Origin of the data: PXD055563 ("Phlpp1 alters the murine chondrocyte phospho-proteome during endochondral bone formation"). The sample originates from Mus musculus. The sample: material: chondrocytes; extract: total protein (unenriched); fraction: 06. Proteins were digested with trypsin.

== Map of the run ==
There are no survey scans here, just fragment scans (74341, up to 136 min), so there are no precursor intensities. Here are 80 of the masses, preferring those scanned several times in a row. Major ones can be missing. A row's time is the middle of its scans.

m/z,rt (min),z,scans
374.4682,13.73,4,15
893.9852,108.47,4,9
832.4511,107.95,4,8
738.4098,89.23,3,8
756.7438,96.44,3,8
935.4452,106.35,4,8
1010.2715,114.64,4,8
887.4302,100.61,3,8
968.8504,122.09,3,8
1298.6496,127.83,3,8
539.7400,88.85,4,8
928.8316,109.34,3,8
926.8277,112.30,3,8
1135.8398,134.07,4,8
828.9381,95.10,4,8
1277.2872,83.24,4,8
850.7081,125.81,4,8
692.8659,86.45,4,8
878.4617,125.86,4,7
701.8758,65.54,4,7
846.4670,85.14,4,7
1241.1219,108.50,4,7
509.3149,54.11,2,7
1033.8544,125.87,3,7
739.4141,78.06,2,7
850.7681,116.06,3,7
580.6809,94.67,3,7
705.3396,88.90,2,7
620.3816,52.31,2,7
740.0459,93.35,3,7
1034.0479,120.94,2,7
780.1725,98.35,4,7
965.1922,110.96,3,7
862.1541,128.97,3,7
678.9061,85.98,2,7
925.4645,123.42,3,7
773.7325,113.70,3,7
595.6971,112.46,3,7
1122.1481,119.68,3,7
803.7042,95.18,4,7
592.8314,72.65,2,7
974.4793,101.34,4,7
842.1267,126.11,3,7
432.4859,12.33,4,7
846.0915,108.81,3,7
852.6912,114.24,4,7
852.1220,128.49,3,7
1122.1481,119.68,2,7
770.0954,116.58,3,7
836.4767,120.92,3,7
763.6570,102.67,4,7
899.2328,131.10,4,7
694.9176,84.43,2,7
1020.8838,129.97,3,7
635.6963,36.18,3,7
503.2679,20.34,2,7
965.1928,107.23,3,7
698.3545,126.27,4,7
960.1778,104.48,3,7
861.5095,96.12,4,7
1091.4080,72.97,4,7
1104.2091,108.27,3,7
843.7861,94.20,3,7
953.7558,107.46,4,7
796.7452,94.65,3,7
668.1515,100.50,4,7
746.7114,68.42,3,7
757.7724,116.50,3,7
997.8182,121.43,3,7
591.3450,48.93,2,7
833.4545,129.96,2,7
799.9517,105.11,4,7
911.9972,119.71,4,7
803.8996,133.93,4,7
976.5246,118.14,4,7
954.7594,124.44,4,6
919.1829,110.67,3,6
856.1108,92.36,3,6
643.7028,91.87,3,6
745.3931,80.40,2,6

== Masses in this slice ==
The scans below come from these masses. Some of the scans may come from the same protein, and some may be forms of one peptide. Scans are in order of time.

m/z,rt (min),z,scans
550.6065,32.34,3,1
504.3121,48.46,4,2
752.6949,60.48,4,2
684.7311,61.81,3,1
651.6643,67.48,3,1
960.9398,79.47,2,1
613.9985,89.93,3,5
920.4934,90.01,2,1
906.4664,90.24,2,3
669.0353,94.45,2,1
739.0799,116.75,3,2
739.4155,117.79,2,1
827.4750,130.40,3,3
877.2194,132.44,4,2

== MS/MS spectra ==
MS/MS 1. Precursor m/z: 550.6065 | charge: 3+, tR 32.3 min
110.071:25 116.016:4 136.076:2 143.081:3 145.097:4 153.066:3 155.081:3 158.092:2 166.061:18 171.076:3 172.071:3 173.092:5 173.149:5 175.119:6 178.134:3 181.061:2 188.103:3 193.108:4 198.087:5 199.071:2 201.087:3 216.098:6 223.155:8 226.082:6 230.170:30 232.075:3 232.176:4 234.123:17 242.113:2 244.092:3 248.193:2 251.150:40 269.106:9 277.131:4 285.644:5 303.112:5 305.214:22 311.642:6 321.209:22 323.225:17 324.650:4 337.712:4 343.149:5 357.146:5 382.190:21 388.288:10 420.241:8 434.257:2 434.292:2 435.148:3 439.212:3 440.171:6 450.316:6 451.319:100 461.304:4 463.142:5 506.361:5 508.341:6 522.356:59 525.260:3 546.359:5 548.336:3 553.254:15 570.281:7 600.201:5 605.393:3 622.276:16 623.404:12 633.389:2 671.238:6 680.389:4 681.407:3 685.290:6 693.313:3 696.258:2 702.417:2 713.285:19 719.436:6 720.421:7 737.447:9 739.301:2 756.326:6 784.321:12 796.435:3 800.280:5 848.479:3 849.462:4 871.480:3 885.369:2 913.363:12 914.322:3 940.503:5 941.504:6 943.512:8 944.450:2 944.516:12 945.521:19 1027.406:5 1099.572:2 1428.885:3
Assigned peaks:
* 110.071 = imm H
* 145.097 = int. TA-CO
* 155.081 = int. TA-H2O
* 172.071 = int. GN
* 173.092 = int. TA
* 188.103 = int. NT-CO
* 198.087 = int. NT-H2O
* 201.087 = int. AE
* 216.098 = int. NT
* 223.155 = a2
* 226.082 = int. EN-H2O
* 232.075 = int. C(cam)A
* 244.092 = int. EN
* 251.150 = b2
* 269.106 = int. HM
* 277.131 = b5 2+
* 303.112 = int. MGN
* 305.214 = cleaved tag
* 357.146 = b6 2+
* 382.190 = b3
* 434.292 = y1-NH3
* 439.212 = b4
* 440.171 = int. HMGN
* 451.319 = y1
* 463.142 = int. MGNC(cam)
* 522.356 = y2
* 525.260 = a5
* 553.254 = b5
* 605.393 = y3-H2O
* 623.404 = y3
* 685.290 = a6
* 696.258 = b6-NH3
* 713.285 = b6
* 719.436 = y4-H2O
* 720.421 = y4-NH3
* 737.447 = y4
* 756.326 = a7
* 784.321 = b7
* 848.479 = y5-H2O
* 849.462 = y5-NH3
* 885.369 = a8
* 913.363 = b8
* 1027.406 = b9
Possible sequences:
* IHMGNC(cam)AENTAK(tmtpro), very high
Source protein: Acetyl-CoA acetyltransferase, mitochondrial (Acat1, Q8QZT1)

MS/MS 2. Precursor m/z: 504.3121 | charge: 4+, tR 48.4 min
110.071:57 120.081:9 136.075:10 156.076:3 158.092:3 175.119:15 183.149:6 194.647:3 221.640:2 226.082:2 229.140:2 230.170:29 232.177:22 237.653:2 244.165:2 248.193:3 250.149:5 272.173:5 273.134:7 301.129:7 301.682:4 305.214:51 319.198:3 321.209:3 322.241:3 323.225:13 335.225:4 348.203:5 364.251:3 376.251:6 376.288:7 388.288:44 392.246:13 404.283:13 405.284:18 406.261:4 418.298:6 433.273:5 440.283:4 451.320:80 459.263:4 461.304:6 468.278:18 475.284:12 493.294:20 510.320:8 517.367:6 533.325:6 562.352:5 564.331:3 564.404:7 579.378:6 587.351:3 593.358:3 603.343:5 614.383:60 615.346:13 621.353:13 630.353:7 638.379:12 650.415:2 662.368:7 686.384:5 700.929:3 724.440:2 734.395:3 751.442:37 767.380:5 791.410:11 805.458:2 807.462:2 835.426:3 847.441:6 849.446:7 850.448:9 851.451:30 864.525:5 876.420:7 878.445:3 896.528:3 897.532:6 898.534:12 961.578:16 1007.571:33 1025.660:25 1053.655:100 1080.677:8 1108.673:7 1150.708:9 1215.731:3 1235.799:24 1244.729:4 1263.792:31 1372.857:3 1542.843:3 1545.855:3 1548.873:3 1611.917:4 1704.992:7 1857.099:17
Assigned peaks:
* 110.071 = imm H
* 136.075 = imm Y
* 273.134 = int. HY-CO
* 301.129 = int. HY
* 305.214 = cleaved tag
* 348.203 = int. PLH
* 364.251 = a1
* 392.246 = b1
* 451.320 = y1
* 475.284 = b2-H2O
* 493.294 = b2
* 593.358 = a3
* 603.343 = b3-H2O
* 614.383 = y2
* 621.353 = b3
* 700.929 = b7 2+
* 751.442 = y3
* 864.525 = y4
* 961.578 = y5
* 1025.660 = a4
* 1053.655 = b4
* 1150.708 = b5
* 1235.799 = a6
* 1263.792 = b6
Possible sequences:
* (tmtpro)-STQK(tmtpro)PLHYK(tmtpro), very high
Source protein: Peptidyl-prolyl cis-trans isomerase G (Ppig, A2AR02)

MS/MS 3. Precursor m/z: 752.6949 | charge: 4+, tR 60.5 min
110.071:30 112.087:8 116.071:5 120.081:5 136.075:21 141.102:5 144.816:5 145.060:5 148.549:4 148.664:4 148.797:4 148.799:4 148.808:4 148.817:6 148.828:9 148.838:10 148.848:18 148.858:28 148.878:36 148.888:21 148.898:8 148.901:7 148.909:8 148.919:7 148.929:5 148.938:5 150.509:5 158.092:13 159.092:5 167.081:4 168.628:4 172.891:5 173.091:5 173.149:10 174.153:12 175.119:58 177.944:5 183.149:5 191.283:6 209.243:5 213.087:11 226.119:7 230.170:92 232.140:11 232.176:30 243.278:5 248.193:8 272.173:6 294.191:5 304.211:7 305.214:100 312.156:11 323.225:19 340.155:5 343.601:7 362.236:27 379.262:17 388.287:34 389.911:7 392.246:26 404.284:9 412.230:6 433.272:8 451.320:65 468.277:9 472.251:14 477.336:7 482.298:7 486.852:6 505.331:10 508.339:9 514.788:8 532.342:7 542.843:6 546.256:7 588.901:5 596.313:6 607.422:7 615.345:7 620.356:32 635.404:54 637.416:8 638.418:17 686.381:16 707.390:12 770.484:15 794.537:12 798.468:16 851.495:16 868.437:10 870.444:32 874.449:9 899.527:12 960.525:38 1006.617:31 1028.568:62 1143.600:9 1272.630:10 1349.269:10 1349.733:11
Assigned peaks:
* 112.087 = imm R-NH3
* 136.075 = imm Y
* 158.092 = y1-NH3
* 175.119 = y1
* 304.211 = y2 2+
* 305.214 = cleaved tag
* 362.236 = b1
* 514.788 = y5 2+
* 607.422 = y2
* 770.484 = y3
* 794.537 = b2
* 899.527 = y4
* 1006.617 = b4
* 1028.568 = y5
* 1143.600 = y6
* 1272.630 = y7
Possible sequences:
* (tmtpro)-GK(tmtpro)PDVVVK(tmtpro)EDEEYK(tmtpro)R, very high
Source protein: Acetyl-CoA acetyltransferase, mitochondrial (Acat1, Q8QZT1)

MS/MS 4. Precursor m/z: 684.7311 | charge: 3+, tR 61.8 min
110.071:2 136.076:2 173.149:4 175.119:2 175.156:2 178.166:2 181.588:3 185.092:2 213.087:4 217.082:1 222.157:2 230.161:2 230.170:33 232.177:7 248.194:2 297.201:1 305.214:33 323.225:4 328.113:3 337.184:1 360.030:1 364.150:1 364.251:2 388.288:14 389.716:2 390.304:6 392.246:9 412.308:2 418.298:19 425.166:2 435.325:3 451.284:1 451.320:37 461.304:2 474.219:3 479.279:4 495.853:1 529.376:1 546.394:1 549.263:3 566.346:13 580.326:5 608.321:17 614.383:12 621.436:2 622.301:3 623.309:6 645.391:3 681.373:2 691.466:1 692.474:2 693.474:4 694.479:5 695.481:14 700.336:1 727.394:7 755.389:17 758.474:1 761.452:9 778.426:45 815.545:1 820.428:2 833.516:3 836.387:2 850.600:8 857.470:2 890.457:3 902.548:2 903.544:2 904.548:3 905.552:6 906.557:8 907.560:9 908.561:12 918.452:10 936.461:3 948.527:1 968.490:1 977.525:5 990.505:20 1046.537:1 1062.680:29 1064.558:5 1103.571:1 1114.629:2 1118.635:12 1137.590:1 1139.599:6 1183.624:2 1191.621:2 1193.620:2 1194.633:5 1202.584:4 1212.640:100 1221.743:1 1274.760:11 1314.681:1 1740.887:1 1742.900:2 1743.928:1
Assigned peaks:
* 305.214 = cleaved tag
* 328.113 = int. DPD
* 389.716 = y4 2+
* 390.304 = a1
* 418.298 = b1
* 425.166 = int. PDPD
* 451.320 = y1
* 566.346 = y2
* 645.391 = int. K(tmtpro)PD
* 681.373 = y3
* 778.426 = y4
* 850.600 = b2
* 990.505 = y6
* 1062.680 = b4
* 1202.584 = y8
* 1274.760 = b6
Possible sequences:
* (tmtpro)-LK(tmtpro)PDPDPDDK(tmtpro), very high
Source protein: PSME3-interacting protein (Psme3ip1, Q91WE2)

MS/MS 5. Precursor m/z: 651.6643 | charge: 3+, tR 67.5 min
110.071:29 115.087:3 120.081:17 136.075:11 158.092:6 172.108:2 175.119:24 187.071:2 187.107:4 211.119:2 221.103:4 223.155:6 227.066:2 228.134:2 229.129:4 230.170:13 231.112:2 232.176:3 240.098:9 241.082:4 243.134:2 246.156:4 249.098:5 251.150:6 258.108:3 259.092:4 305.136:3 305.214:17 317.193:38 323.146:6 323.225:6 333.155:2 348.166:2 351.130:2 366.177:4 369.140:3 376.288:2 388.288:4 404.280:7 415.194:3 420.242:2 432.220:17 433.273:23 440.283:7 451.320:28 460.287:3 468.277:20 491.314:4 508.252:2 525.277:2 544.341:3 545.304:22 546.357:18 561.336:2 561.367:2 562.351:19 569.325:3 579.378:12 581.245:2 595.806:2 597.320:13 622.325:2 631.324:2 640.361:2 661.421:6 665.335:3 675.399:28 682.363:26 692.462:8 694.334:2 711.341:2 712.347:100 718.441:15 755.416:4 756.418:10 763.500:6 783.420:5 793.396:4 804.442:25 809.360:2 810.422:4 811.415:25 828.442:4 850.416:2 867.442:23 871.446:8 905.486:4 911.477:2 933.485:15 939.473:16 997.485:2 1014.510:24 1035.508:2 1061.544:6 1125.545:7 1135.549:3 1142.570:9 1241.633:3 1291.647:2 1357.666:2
Assigned peaks:
* 110.071 = imm H
* 120.081 = imm F
* 136.075 = imm Y
* 158.092 = y1-NH3
* 175.119 = y1
* 187.071 = int. DA
* 223.155 = int. HL-CO
* 228.134 = int. VQ
* 229.129 = y2-NH3
* 246.156 = y2
* 251.150 = int. HL
* 258.108 = int. DAA
* 305.214 = cleaved tag
* 317.193 = y3
* 323.146 = int. GQH
* 333.155 = int. QFG
* 366.177 = int. HLD
* 415.194 = y4-NH3
* 432.220 = y4
* 440.283 = a1
* 468.277 = b1
* 545.304 = y5
* 569.325 = a2
* 597.320 = b2
* 665.335 = y6-NH3
* 682.363 = y6
* 694.334 = b3-H2O
* 712.347 = b3
* 783.420 = a4
* 810.422 = y7
* 811.415 = b4
* 850.416 = y8-NH3
* 867.442 = y8
* 911.477 = a5
* 939.473 = b5
* 997.485 = y9-NH3
* 1014.510 = y9
* 1125.545 = b7-H2O
* 1142.570 = y10
* 1241.633 = y11
Possible sequences:
* (tmtpro)-YEDVQFGQHLDAAR, very high
Source protein: Ribosomal oxygenase 1 (Riox1, Q9JJF3)
Another precursor seems to contribute: (tmtpro)-QLEEEQQALQK(tmtpro)/3 at m/z 651.37, with y1 451.320, b2 546.357, y2 579.378, b3 675.399, y3 692.462, y4 763.500, b4 804.442, b5 933.485, b6 1061.544

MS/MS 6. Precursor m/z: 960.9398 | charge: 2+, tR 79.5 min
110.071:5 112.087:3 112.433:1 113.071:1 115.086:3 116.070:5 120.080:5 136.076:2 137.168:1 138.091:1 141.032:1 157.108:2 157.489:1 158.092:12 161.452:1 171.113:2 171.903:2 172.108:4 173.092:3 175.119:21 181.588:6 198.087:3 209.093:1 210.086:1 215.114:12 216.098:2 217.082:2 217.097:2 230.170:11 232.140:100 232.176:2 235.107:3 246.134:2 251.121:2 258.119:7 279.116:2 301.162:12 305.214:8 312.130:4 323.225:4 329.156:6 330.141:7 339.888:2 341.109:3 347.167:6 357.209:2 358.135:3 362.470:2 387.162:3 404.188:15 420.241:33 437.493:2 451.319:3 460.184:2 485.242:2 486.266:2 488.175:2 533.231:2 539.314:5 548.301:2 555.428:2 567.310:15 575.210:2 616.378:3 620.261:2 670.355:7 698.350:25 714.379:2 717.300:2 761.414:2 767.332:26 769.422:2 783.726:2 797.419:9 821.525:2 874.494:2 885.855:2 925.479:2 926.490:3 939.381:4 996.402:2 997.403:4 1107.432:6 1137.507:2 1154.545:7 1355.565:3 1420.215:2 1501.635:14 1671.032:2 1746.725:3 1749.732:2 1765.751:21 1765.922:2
Assigned peaks:
* 112.087 = imm R-NH3
* 120.080 = imm F
* 157.108 = y1-H2O
* 158.092 = y1-NH3
* 175.119 = y1
* 215.114 = y2-NH3
* 217.082 = int. SE
* 217.097 = int. FS-H2O
* 232.140 = y2
* 235.107 = int. FS
* 251.121 = int. FM-CO
* 279.116 = int. FM
* 305.214 = cleaved tag
* 329.156 = y3-H2O
* 330.141 = y3-NH3
* 347.167 = y3
* 358.135 = int. QGGD
* 387.162 = y4-NH3
* 404.188 = y4
* 420.241 = b1
* 533.231 = y5
* 539.314 = a2
* 567.310 = b2
* 620.261 = y6
* 670.355 = a3
* 698.350 = b3
* 767.332 = y7
* 769.422 = a4
* 797.419 = b4
* 925.479 = b5
* 939.381 = y9
* 996.402 = y10
* 1107.432 = y11-NH3
* 1154.545 = b8
* 1501.635 = y14
Possible sequences:
* (tmtpro)-DFMVQGGDFSEGN(deam)GR, very high
Source protein: Peptidyl-prolyl cis-trans isomerase G (Ppig, A2AR02)

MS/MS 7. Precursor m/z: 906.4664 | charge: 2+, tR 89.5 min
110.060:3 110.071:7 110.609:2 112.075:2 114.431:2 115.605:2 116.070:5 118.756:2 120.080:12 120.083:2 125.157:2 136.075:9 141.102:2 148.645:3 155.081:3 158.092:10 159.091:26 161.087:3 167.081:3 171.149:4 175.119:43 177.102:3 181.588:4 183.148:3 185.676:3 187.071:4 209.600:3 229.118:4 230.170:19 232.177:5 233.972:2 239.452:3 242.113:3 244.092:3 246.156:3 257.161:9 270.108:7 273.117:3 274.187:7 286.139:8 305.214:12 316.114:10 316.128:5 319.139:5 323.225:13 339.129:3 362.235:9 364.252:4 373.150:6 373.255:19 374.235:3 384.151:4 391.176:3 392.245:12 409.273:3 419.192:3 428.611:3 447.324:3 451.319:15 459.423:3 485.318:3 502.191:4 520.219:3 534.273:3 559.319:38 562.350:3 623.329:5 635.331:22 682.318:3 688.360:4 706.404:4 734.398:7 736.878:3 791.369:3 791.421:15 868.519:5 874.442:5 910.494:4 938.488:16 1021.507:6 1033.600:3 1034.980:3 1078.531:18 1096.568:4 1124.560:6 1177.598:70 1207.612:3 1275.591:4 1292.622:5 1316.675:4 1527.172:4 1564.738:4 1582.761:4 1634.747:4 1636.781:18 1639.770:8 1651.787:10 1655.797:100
Assigned peaks:
* 120.080 = imm F
* 158.092 = y1-NH3
* 159.091 = imm W
* 175.119 = y1
* 187.071 = int. EG
* 229.118 = int. EV
* 244.092 = int. QD
* 257.161 = y2-NH3
* 274.187 = y2
* 286.139 = int. GEV
* 305.214 = cleaved tag
* 316.114 = int. EGE
* 316.128 = int. WE
* 364.252 = a1
* 373.150 = int. WEG
* 373.255 = y3
* 391.176 = int. GFW
* 392.245 = b1
* 419.192 = int. DVGF
* 502.191 = int. WEGE
* 520.219 = int. GFWE
* 559.319 = y5
* 635.331 = b3
* 688.360 = y6
* 706.404 = a4
* 734.398 = b4
* 791.421 = b5
* 874.442 = y7
* 910.494 = a6
* 938.488 = b6
* 1021.507 = y8
* 1078.531 = y9
* 1096.568 = a7
* 1124.560 = b7
* 1177.598 = y10
* 1275.591 = y11-NH3
* 1292.622 = y11
Possible sequences:
* (tmtpro)-SQDVGFWEGEVVR, very high
Source protein: LIM domain and actin-binding protein 1 (Lima1, Q9ERG0)

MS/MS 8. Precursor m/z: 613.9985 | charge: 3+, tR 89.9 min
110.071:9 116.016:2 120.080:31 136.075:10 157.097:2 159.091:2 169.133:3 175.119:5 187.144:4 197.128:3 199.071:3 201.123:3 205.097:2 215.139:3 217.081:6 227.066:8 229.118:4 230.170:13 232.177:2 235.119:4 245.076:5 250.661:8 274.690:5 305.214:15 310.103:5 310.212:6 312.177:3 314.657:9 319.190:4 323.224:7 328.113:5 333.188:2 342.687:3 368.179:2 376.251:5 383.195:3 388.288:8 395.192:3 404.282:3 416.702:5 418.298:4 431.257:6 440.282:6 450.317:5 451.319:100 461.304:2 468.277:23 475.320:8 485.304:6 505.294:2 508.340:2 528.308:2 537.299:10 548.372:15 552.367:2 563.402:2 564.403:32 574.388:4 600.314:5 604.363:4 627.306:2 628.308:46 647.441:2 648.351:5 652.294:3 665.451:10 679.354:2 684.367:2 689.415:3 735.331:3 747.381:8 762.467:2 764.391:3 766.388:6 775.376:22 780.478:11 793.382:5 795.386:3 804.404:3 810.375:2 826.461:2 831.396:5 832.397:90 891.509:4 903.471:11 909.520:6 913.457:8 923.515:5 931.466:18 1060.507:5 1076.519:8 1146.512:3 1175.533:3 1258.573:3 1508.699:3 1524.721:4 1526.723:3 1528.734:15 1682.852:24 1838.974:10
Assigned peaks:
* 120.080 = imm F
* 136.075 = imm Y
* 157.097 = int. GV
* 187.144 = int. TL-CO
* 197.128 = int. TL-H2O
* 199.071 = int. DT-H2O
* 201.123 = int. VE-CO
* 205.097 = int. FG
* 215.139 = int. TL
* 217.081 = int. DT
* 227.066 = int. ED-H2O
* 229.118 = int. VE
* 245.076 = int. ED
* 305.214 = cleaved tag
* 440.282 = a1
* 451.319 = y1
* 468.277 = b1
* 564.403 = y2
* 600.314 = a2
* 628.308 = b2
* 647.441 = y3-H2O
* 665.451 = y3
* 747.381 = a3
* 762.467 = y4-H2O
* 775.376 = b3
* 780.478 = y4
* 804.404 = a4
* 832.397 = b4
* 891.509 = y5-H2O
* 903.471 = a5
* 909.520 = y5
* 913.457 = b5-H2O
* 931.466 = b5
* 1060.507 = b6
* 1175.533 = b7
* 1258.573 = b8-H2O
Possible sequences:
* (tmtpro)-YC(cam)FGVEDTLK(tmtpro), very high
Source protein: Eukaryotic peptide chain release factor subunit 1 (Etf1, Q8BWY3)

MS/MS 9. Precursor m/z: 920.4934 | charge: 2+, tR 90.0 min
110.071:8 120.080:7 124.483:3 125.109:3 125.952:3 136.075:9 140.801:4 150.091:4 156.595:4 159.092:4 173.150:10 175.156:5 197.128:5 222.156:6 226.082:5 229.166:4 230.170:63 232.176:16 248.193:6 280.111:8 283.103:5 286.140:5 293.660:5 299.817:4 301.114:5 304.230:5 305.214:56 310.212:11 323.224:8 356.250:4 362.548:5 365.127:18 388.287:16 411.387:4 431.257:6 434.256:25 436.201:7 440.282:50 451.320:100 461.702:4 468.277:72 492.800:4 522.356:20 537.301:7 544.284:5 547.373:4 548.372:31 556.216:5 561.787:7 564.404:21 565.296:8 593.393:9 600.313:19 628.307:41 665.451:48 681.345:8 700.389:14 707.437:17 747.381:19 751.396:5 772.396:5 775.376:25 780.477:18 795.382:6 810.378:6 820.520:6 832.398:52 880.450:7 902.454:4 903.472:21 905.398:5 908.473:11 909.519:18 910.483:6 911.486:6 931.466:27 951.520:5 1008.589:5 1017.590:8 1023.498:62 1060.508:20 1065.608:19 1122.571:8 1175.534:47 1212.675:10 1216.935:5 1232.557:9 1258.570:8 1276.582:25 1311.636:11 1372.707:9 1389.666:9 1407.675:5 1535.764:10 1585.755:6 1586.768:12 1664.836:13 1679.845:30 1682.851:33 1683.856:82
Same neutral mass as scan 8, in a different charge state and at about the same time. Recurring here: scan 8's b5, b6, b7, y1, y2, y3, y4 and y5.
Assigned peaks:
* 120.080 = imm F
* 136.075 = imm Y
* 286.140 = int. GVE
* 305.214 = cleaved tag
* 365.127 = int. C(cam)FG
* 440.282 = a1
* 451.320 = y1
* 468.277 = b1
* 547.373 = y2-NH3
* 564.404 = y2
* 600.313 = a2
* 628.307 = b2
* 665.451 = y3
* 747.381 = a3
* 775.376 = b3
* 780.477 = y4
* 832.398 = b4
* 903.472 = a5
* 909.519 = y5
* 911.486 = prec-H2O 2+
* 931.466 = b5
* 1008.589 = y6
* 1060.508 = b6
* 1065.608 = y7
* 1175.534 = b7
* 1212.675 = y8
* 1258.570 = b8-H2O
* 1276.582 = b8
* 1372.707 = y9
* 1389.666 = b9
Possible sequences:
* (tmtpro)-YC(cam)FGVEDTLK(tmtpro), very high
Source protein: Eukaryotic peptide chain release factor subunit 1 (Etf1, Q8BWY3)

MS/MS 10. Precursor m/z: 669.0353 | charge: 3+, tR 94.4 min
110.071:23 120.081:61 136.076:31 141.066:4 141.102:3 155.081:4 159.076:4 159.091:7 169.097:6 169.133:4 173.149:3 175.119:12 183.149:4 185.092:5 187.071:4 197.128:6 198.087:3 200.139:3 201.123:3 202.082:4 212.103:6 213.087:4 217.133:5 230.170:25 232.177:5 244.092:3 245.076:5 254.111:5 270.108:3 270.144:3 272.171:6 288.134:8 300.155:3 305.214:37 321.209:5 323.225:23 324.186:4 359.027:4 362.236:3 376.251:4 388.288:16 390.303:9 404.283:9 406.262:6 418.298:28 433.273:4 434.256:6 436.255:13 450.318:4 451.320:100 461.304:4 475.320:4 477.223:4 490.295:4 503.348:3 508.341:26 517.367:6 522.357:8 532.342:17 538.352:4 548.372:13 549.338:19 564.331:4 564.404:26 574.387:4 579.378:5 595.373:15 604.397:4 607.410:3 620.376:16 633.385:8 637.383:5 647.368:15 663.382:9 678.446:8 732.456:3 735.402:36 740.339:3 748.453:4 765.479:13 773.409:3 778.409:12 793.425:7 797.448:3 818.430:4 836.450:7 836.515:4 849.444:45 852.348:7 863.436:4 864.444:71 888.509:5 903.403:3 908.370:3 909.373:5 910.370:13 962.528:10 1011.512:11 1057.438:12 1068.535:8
Assigned peaks:
* 120.081 = imm F
* 300.155 = int. LAD
* 305.214 = cleaved tag
* 436.255 = b1
* 451.320 = y1
* 549.338 = b2
* 564.404 = y2
* 620.376 = b3
* 678.446 = y3
* 735.402 = b4
* 748.453 = y4-NH3
* 765.479 = y4
* 836.450 = a5
* 836.515 = y5
* 864.444 = b5
* 1011.512 = b6
* 1068.535 = b7
Possible sequences:
* (tmtpro)-MLADEFGTASNIK(tmtpro), very high
Source protein: Eukaryotic peptide chain release factor subunit 1 (Etf1, Q8BWY3)

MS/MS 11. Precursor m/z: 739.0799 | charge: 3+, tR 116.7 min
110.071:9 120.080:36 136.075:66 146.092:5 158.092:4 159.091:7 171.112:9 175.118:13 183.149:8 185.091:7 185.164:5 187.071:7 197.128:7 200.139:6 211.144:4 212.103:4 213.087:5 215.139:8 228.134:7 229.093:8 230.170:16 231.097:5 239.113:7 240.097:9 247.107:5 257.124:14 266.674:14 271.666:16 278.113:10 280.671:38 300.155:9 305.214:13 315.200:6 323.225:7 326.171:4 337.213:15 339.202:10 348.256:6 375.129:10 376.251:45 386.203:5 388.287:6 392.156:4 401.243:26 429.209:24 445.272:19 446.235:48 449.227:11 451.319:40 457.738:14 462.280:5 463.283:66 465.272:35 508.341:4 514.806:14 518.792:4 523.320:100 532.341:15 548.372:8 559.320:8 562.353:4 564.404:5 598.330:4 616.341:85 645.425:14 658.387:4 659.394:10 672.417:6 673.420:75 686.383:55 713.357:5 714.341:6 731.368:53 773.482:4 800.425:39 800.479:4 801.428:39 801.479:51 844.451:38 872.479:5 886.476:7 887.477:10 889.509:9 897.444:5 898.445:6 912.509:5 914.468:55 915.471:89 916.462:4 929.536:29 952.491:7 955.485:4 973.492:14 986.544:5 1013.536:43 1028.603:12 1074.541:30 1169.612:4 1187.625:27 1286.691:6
Assigned peaks:
* 158.092 = y1-NH3
* 175.118 = y1
* 305.214 = cleaved tag
* 339.202 = int. PLQ
* 348.256 = a1
* 376.251 = b1
* 429.209 = y4-NH3
* 445.272 = b2-H2O
* 446.235 = y4
* 463.283 = b2
* 532.341 = a3
* 559.320 = y5
* 598.330 = y6-H2O
* 616.341 = y6
* 645.425 = a4
* 673.420 = b4
* 713.357 = y7-H2O
* 714.341 = y7-NH3
* 731.368 = y7
* 773.482 = a5
* 801.479 = b5
* 844.451 = y8
* 912.509 = b6-NH3
* 929.536 = b6
* 955.485 = y9-H2O
* 973.492 = y9
* 1028.603 = b7
* 1074.541 = y10
* 1169.612 = y11-H2O
* 1187.625 = y11
* 1286.691 = y12
Possible sequences:
* (tmtpro)-ASPLQQVLTELN(deam)GIPSSR, very high
Source protein: Ribosomal oxygenase 1 (Riox1, Q9JJF3)

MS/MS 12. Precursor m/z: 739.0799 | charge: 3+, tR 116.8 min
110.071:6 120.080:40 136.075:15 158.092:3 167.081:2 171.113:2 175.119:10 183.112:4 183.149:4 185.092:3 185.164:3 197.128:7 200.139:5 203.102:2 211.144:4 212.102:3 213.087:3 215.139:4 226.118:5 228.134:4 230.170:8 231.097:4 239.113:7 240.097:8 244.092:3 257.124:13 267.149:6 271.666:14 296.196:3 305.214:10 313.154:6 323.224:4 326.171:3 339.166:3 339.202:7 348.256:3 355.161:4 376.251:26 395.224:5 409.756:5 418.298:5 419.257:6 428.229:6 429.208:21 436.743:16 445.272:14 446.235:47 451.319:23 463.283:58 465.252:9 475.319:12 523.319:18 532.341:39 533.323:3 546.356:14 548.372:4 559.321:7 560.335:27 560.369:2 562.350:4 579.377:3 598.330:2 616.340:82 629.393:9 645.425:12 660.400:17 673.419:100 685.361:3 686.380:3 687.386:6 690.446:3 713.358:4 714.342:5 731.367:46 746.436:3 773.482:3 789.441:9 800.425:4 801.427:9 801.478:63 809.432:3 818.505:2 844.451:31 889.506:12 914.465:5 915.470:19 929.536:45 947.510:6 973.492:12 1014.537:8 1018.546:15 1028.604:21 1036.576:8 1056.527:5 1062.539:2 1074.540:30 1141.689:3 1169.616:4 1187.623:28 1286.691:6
The same precursor as scan 11 and at about the same time. Shared peaks include scan 11's y5, y6, y7, y8, y9, y10, y11 and y12.
Assigned peaks:
* 158.092 = y1-NH3
* 167.081 = int. SP-H2O
* 171.113 = int. GI
* 175.119 = y1
* 183.149 = int. PL-CO
* 185.092 = int. SP
* 197.128 = int. LT-H2O
* 200.139 = int. QV-CO
* 203.102 = int. TE-CO
* 211.144 = int. PL
* 213.087 = int. TE-H2O
* 215.139 = int. LT
* 228.134 = int. QV
* 231.097 = int. TE
* 257.124 = int. QQ
* 305.214 = cleaved tag
* 339.202 = int. PLQ
* 348.256 = a1
* 376.251 = b1
* 428.229 = y4-H2O
* 429.208 = y4-NH3
* 445.272 = b2-H2O
* 446.235 = y4
* 463.283 = b2
* 532.341 = a3
* 559.321 = y5
* 560.335 = b3
* 598.330 = y6-H2O
* 616.340 = y6
* 645.425 = a4
* 673.419 = b4
* 713.358 = y7-H2O
* 714.342 = y7-NH3
* 731.367 = y7
* 773.482 = a5
* 801.478 = b5
* 844.451 = y8
* 929.536 = b6
* 973.492 = y9
* 1028.604 = b7
* 1056.527 = y10-H2O
* 1074.540 = y10
* 1141.689 = b8
* 1169.616 = y11-H2O
* 1187.623 = y11
* 1286.691 = y12
Possible sequences:
* (tmtpro)-ASPLQQVLTELN(deam)GIPSSR, very high
Source protein: Ribosomal oxygenase 1 (Riox1, Q9JJF3)

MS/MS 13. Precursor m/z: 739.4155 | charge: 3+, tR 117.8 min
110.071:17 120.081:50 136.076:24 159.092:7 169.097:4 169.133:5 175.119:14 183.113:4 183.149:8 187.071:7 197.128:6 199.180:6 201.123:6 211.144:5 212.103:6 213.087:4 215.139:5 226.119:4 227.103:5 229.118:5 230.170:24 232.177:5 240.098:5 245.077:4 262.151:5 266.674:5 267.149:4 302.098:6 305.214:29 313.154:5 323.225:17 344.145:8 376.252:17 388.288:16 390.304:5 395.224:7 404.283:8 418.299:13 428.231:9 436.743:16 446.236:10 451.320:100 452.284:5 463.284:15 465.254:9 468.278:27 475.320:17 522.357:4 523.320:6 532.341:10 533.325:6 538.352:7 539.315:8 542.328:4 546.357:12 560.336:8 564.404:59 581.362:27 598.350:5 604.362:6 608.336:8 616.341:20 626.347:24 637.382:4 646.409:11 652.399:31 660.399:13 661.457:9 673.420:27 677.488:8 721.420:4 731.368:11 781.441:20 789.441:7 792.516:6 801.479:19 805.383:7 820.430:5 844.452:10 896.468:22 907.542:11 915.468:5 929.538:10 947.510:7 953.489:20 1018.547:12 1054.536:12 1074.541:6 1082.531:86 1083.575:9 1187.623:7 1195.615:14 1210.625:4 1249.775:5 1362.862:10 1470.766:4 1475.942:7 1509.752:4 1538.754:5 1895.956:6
Assigned peaks:
* 175.119 = y1
* 262.151 = y2
* 305.214 = cleaved tag
* 376.252 = b1
* 446.236 = y4
* 463.284 = b2
* 532.341 = a3
* 542.328 = b3-H2O
* 560.336 = b3
* 616.341 = y6
* 673.420 = b4
* 731.368 = y7
* 801.479 = b5
* 844.452 = y8
* 929.538 = b6
* 1074.541 = y10
* 1187.623 = y11
Possible sequences:
* (tmtpro)-ASPLQQVLTELN(deam)GIPSSR with an M+1 precursor, high
Source protein: Ribosomal oxygenase 1 (Riox1, Q9JJF3)

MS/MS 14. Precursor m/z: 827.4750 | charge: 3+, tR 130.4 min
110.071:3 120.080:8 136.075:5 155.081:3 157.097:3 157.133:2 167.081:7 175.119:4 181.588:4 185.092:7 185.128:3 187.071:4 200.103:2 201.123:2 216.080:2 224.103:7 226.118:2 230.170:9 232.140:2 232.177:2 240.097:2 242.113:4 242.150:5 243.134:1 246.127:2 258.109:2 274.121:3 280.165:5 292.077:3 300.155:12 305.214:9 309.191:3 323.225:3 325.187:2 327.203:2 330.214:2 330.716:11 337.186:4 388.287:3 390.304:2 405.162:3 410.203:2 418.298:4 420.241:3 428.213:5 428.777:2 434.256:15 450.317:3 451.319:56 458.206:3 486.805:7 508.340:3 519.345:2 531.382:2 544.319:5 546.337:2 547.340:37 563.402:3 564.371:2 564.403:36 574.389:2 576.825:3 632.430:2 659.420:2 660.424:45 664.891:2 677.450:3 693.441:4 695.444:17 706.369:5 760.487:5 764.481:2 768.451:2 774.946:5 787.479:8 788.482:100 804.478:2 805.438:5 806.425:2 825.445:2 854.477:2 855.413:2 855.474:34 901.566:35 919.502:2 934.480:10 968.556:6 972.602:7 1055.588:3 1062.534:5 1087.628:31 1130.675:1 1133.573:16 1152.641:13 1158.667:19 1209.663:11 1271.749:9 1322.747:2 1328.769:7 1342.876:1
Assigned peaks:
* 155.081 = int. GP
* 157.097 = int. PS-CO
* 157.133 = int. LA-CO
* 167.081 = int. PS-H2O
* 185.092 = int. PS
* 185.128 = int. LA
* 187.071 = int. AD
* 201.123 = int. SI
* 224.103 = int. GPS-H2O
* 242.113 = int. GPS
* 242.150 = int. LQ
* 246.127 = int. IC(cam)-CO
* 258.109 = int. ADA
* 274.121 = int. IC(cam)
* 292.077 = int. C(cam)M
* 300.155 = int. LAD
* 305.214 = cleaved tag
* 405.162 = int. IC(cam)M
* 428.213 = int. QLAD
* 434.256 = b1
* 451.319 = y1
* 458.206 = int. PSIC(cam)
* 519.345 = a2
* 547.340 = b2
* 564.403 = y2
* 576.825 = y7 2+
* 632.430 = a3
* 660.424 = b3
* 695.444 = y3
* 760.487 = a4
* 788.482 = b4
* 855.474 = y4
* 901.566 = b5
* 968.556 = y5
* 972.602 = b6
* 1055.588 = y6
* 1087.628 = b7
* 1130.675 = a8
* 1152.641 = y7
* 1158.667 = b8
* 1209.663 = y8
* 1271.749 = b9
* 1322.747 = y9
* 1328.769 = b10
Possible sequences:
* (tmtpro)-ELLQLADALGPSIC(cam)MLK(tmtpro), very high
Source protein: Uridine 5'-monophosphate synthase (Umps, P13439)

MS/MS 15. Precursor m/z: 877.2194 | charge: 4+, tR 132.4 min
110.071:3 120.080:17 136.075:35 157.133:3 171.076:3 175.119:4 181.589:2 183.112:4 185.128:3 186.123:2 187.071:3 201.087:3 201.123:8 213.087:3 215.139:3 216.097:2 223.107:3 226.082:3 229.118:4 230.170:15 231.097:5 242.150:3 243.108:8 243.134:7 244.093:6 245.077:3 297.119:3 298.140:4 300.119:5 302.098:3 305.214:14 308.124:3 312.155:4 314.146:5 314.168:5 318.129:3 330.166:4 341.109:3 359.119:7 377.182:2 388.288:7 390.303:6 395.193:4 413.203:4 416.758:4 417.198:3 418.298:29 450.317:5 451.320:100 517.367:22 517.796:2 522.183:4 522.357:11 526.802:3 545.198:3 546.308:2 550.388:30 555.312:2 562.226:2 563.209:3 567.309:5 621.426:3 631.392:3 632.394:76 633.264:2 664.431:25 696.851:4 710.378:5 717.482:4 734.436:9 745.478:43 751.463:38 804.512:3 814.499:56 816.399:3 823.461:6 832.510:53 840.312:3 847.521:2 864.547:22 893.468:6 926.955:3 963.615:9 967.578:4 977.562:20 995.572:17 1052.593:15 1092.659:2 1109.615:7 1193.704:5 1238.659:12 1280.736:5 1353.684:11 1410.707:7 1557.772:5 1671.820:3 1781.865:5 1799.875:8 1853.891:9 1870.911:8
Assigned peaks:
* 120.080 = imm F
* 136.075 = imm Y
* 157.133 = int. AI-CO
* 183.112 = int. IS-H2O
* 185.128 = int. AI
* 187.071 = int. GE
* 201.123 = int. IS
* 213.087 = int. TE-H2O
* 215.139 = int. IE-CO
* 226.082 = int. GGE-H2O
* 229.118 = int. DI
* 231.097 = int. TE
* 243.108 = int. NQ
* 243.134 = int. IE
* 244.093 = int. GGE
* 245.077 = int. EN(deam)
* 300.119 = int. STE-H2O
* 302.098 = int. GEN(deam)
* 305.214 = cleaved tag
* 308.124 = int. SYG
* 312.155 = int. ELS-H2O
* 314.146 = int. NQA
* 314.168 = int. AIE
* 318.129 = int. STE
* 330.166 = int. ELS
* 359.119 = int. GGEN(deam)
* 390.303 = a1
* 417.198 = int. STEV
* 418.298 = b1
* 451.320 = y1
* 517.367 = b2
* 550.388 = y2
* 632.394 = b3
* 664.431 = y3
* 717.482 = a4
* 734.436 = y4-NH3
* 745.478 = b4
* 751.463 = y4
* 804.512 = a5
* 814.499 = b5-H2O
* 832.510 = b5
* 847.521 = y5-NH3
* 864.547 = y5
* 963.615 = y6
* 967.578 = a6
* 977.562 = b6-H2O
* 995.572 = b6
* 1052.593 = b7
* 1092.659 = y7
* 1109.615 = b8
* 1193.704 = y8
* 1238.659 = b9
* 1280.736 = y9
* 1353.684 = b10
* 1410.707 = b11
* 1557.772 = b12
* 1671.820 = b13
* 1781.865 = b14-H2O
* 1799.875 = b14
* 1853.891 = b15-NH3
* 1870.911 = b15
Possible sequences:
* (tmtpro)-LVDISYGGEN(deam)GFNQAIELSTEVLSNVK(tmtpro), very high
Source protein: Eukaryotic peptide chain release factor subunit 1 (Etf1, Q8BWY3)

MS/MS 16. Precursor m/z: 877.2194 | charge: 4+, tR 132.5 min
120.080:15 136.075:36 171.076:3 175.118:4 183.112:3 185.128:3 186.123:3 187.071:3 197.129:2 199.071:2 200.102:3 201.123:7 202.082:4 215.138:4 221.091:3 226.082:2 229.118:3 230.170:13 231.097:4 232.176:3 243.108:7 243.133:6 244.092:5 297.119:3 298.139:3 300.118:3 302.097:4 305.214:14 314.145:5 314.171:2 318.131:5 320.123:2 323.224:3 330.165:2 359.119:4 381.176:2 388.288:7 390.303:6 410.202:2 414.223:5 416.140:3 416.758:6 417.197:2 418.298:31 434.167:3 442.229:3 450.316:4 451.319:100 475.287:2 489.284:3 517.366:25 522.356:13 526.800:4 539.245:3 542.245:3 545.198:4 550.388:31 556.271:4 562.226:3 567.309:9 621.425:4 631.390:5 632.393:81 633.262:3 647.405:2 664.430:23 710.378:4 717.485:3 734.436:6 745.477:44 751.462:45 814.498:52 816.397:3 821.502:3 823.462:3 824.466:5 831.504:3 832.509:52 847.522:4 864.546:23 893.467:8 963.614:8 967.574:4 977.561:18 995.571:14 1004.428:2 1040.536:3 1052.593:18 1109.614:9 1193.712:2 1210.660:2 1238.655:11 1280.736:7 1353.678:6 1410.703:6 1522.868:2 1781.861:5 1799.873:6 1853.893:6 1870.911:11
The same precursor as scan 15 and at about the same time. Shared peaks include scan 15's y1, y2, y3, y4, y5, y6, y8 and y9.
Assigned peaks:
* 120.080 = imm F
* 136.075 = imm Y
* 183.112 = int. IS-H2O
* 185.128 = int. AI
* 187.071 = int. GE
* 200.102 = int. QA
* 201.123 = int. IS
* 202.082 = int. SN
* 215.138 = int. IE-CO
* 221.091 = int. YG
* 226.082 = int. GGE-H2O
* 229.118 = int. DI
* 231.097 = int. TE
* 243.108 = int. NQ
* 243.133 = int. IE
* 244.092 = int. GGE
* 300.118 = int. STE-H2O
* 302.097 = int. GEN(deam)
* 305.214 = cleaved tag
* 314.145 = int. NQA
* 314.171 = int. AIE
* 318.131 = int. STE
* 320.123 = int. N(deam)GF
* 330.165 = int. ELS
* 359.119 = int. GGEN(deam)
* 390.303 = a1
* 417.197 = int. STEV
* 418.298 = b1
* 434.167 = int. N(deam)GFN
* 442.229 = int. QAIE
* 451.319 = y1
* 517.366 = b2
* 550.388 = y2
* 632.393 = b3
* 647.405 = y3-NH3
* 664.430 = y3
* 717.485 = a4
* 734.436 = y4-NH3
* 745.477 = b4
* 751.462 = y4
* 814.498 = b5-H2O
* 832.509 = b5
* 847.522 = y5-NH3
* 864.546 = y5
* 963.614 = y6
* 967.574 = a6
* 977.561 = b6-H2O
* 995.571 = b6
* 1052.593 = b7
* 1109.614 = b8
* 1193.712 = y8
* 1210.660 = a9
* 1238.655 = b9
* 1280.736 = y9
* 1353.678 = b10
* 1410.703 = b11
* 1522.868 = y11
* 1781.861 = b14-H2O
* 1799.873 = b14
* 1853.893 = b15-NH3
* 1870.911 = b15
Possible sequences:
* (tmtpro)-LVDISYGGEN(deam)GFNQAIELSTEVLSNVK(tmtpro), very high
Source protein: Eukaryotic peptide chain release factor subunit 1 (Etf1, Q8BWY3)

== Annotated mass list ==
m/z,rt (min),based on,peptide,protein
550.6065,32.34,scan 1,IHMGNC(cam)AENTAK(tmtpro),Acat1
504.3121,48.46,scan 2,(tmtpro)-STQK(tmtpro)PLHYK(tmtpro),Ppig
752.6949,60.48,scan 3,(tmtpro)-GK(tmtpro)PDVVVK(tmtpro)EDEEYK(tmtpro)R,Acat1
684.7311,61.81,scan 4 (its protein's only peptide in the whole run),(tmtpro)-LK(tmtpro)PDPDPDDK(tmtpro),Psme3ip1 (rests on one peptide)
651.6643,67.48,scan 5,(tmtpro)-YEDVQFGQHLDAAR,Riox1
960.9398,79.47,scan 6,(tmtpro)-DFMVQGGDFSEGN(deam)GR,Ppig
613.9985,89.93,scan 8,(tmtpro)-YC(cam)FGVEDTLK(tmtpro),Etf1
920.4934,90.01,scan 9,(tmtpro)-YC(cam)FGVEDTLK(tmtpro),Etf1
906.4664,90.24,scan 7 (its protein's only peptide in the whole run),(tmtpro)-SQDVGFWEGEVVR,Lima1 (rests on one peptide)
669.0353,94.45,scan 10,(tmtpro)-MLADEFGTASNIK(tmtpro),Etf1
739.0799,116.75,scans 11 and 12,(tmtpro)-ASPLQQVLTELN(deam)GIPSSR,Riox1
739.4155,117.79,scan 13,(tmtpro)-ASPLQQVLTELN(deam)GIPSSR with an M+1 precursor,Riox1
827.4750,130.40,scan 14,(tmtpro)-ELLQLADALGPSIC(cam)MLK(tmtpro),Umps
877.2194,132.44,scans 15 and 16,(tmtpro)-LVDISYGGEN(deam)GFNQAIELSTEVLSNVK(tmtpro),Etf1

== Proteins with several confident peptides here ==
- Scans 1 and 3: 2 peptides of Acetyl-CoA acetyltransferase, mitochondrial (Acat1, Q8QZT1). These scans cover residues 188-199 and 241-255 of its 424 residues.
- Scans 2 and 6: 2 peptides of Peptidyl-prolyl cis-trans isomerase G (Ppig, A2AR02). These scans cover residues 53-61 and 71-85 of its 752 residues.
- Scans 5, 11, 12 and 13: 2 peptides of Ribosomal oxygenase 1 (Riox1, Q9JJF3). These scans cover residues 144-161 and 215-228 of its 603 residues.
- Scans 8, 9, 10, 15 and 16: 3 peptides of Eukaryotic peptide chain release factor subunit 1 (Etf1, Q8BWY3). These scans cover residues 51-63, 253-279 and 301-310 of its 437 residues.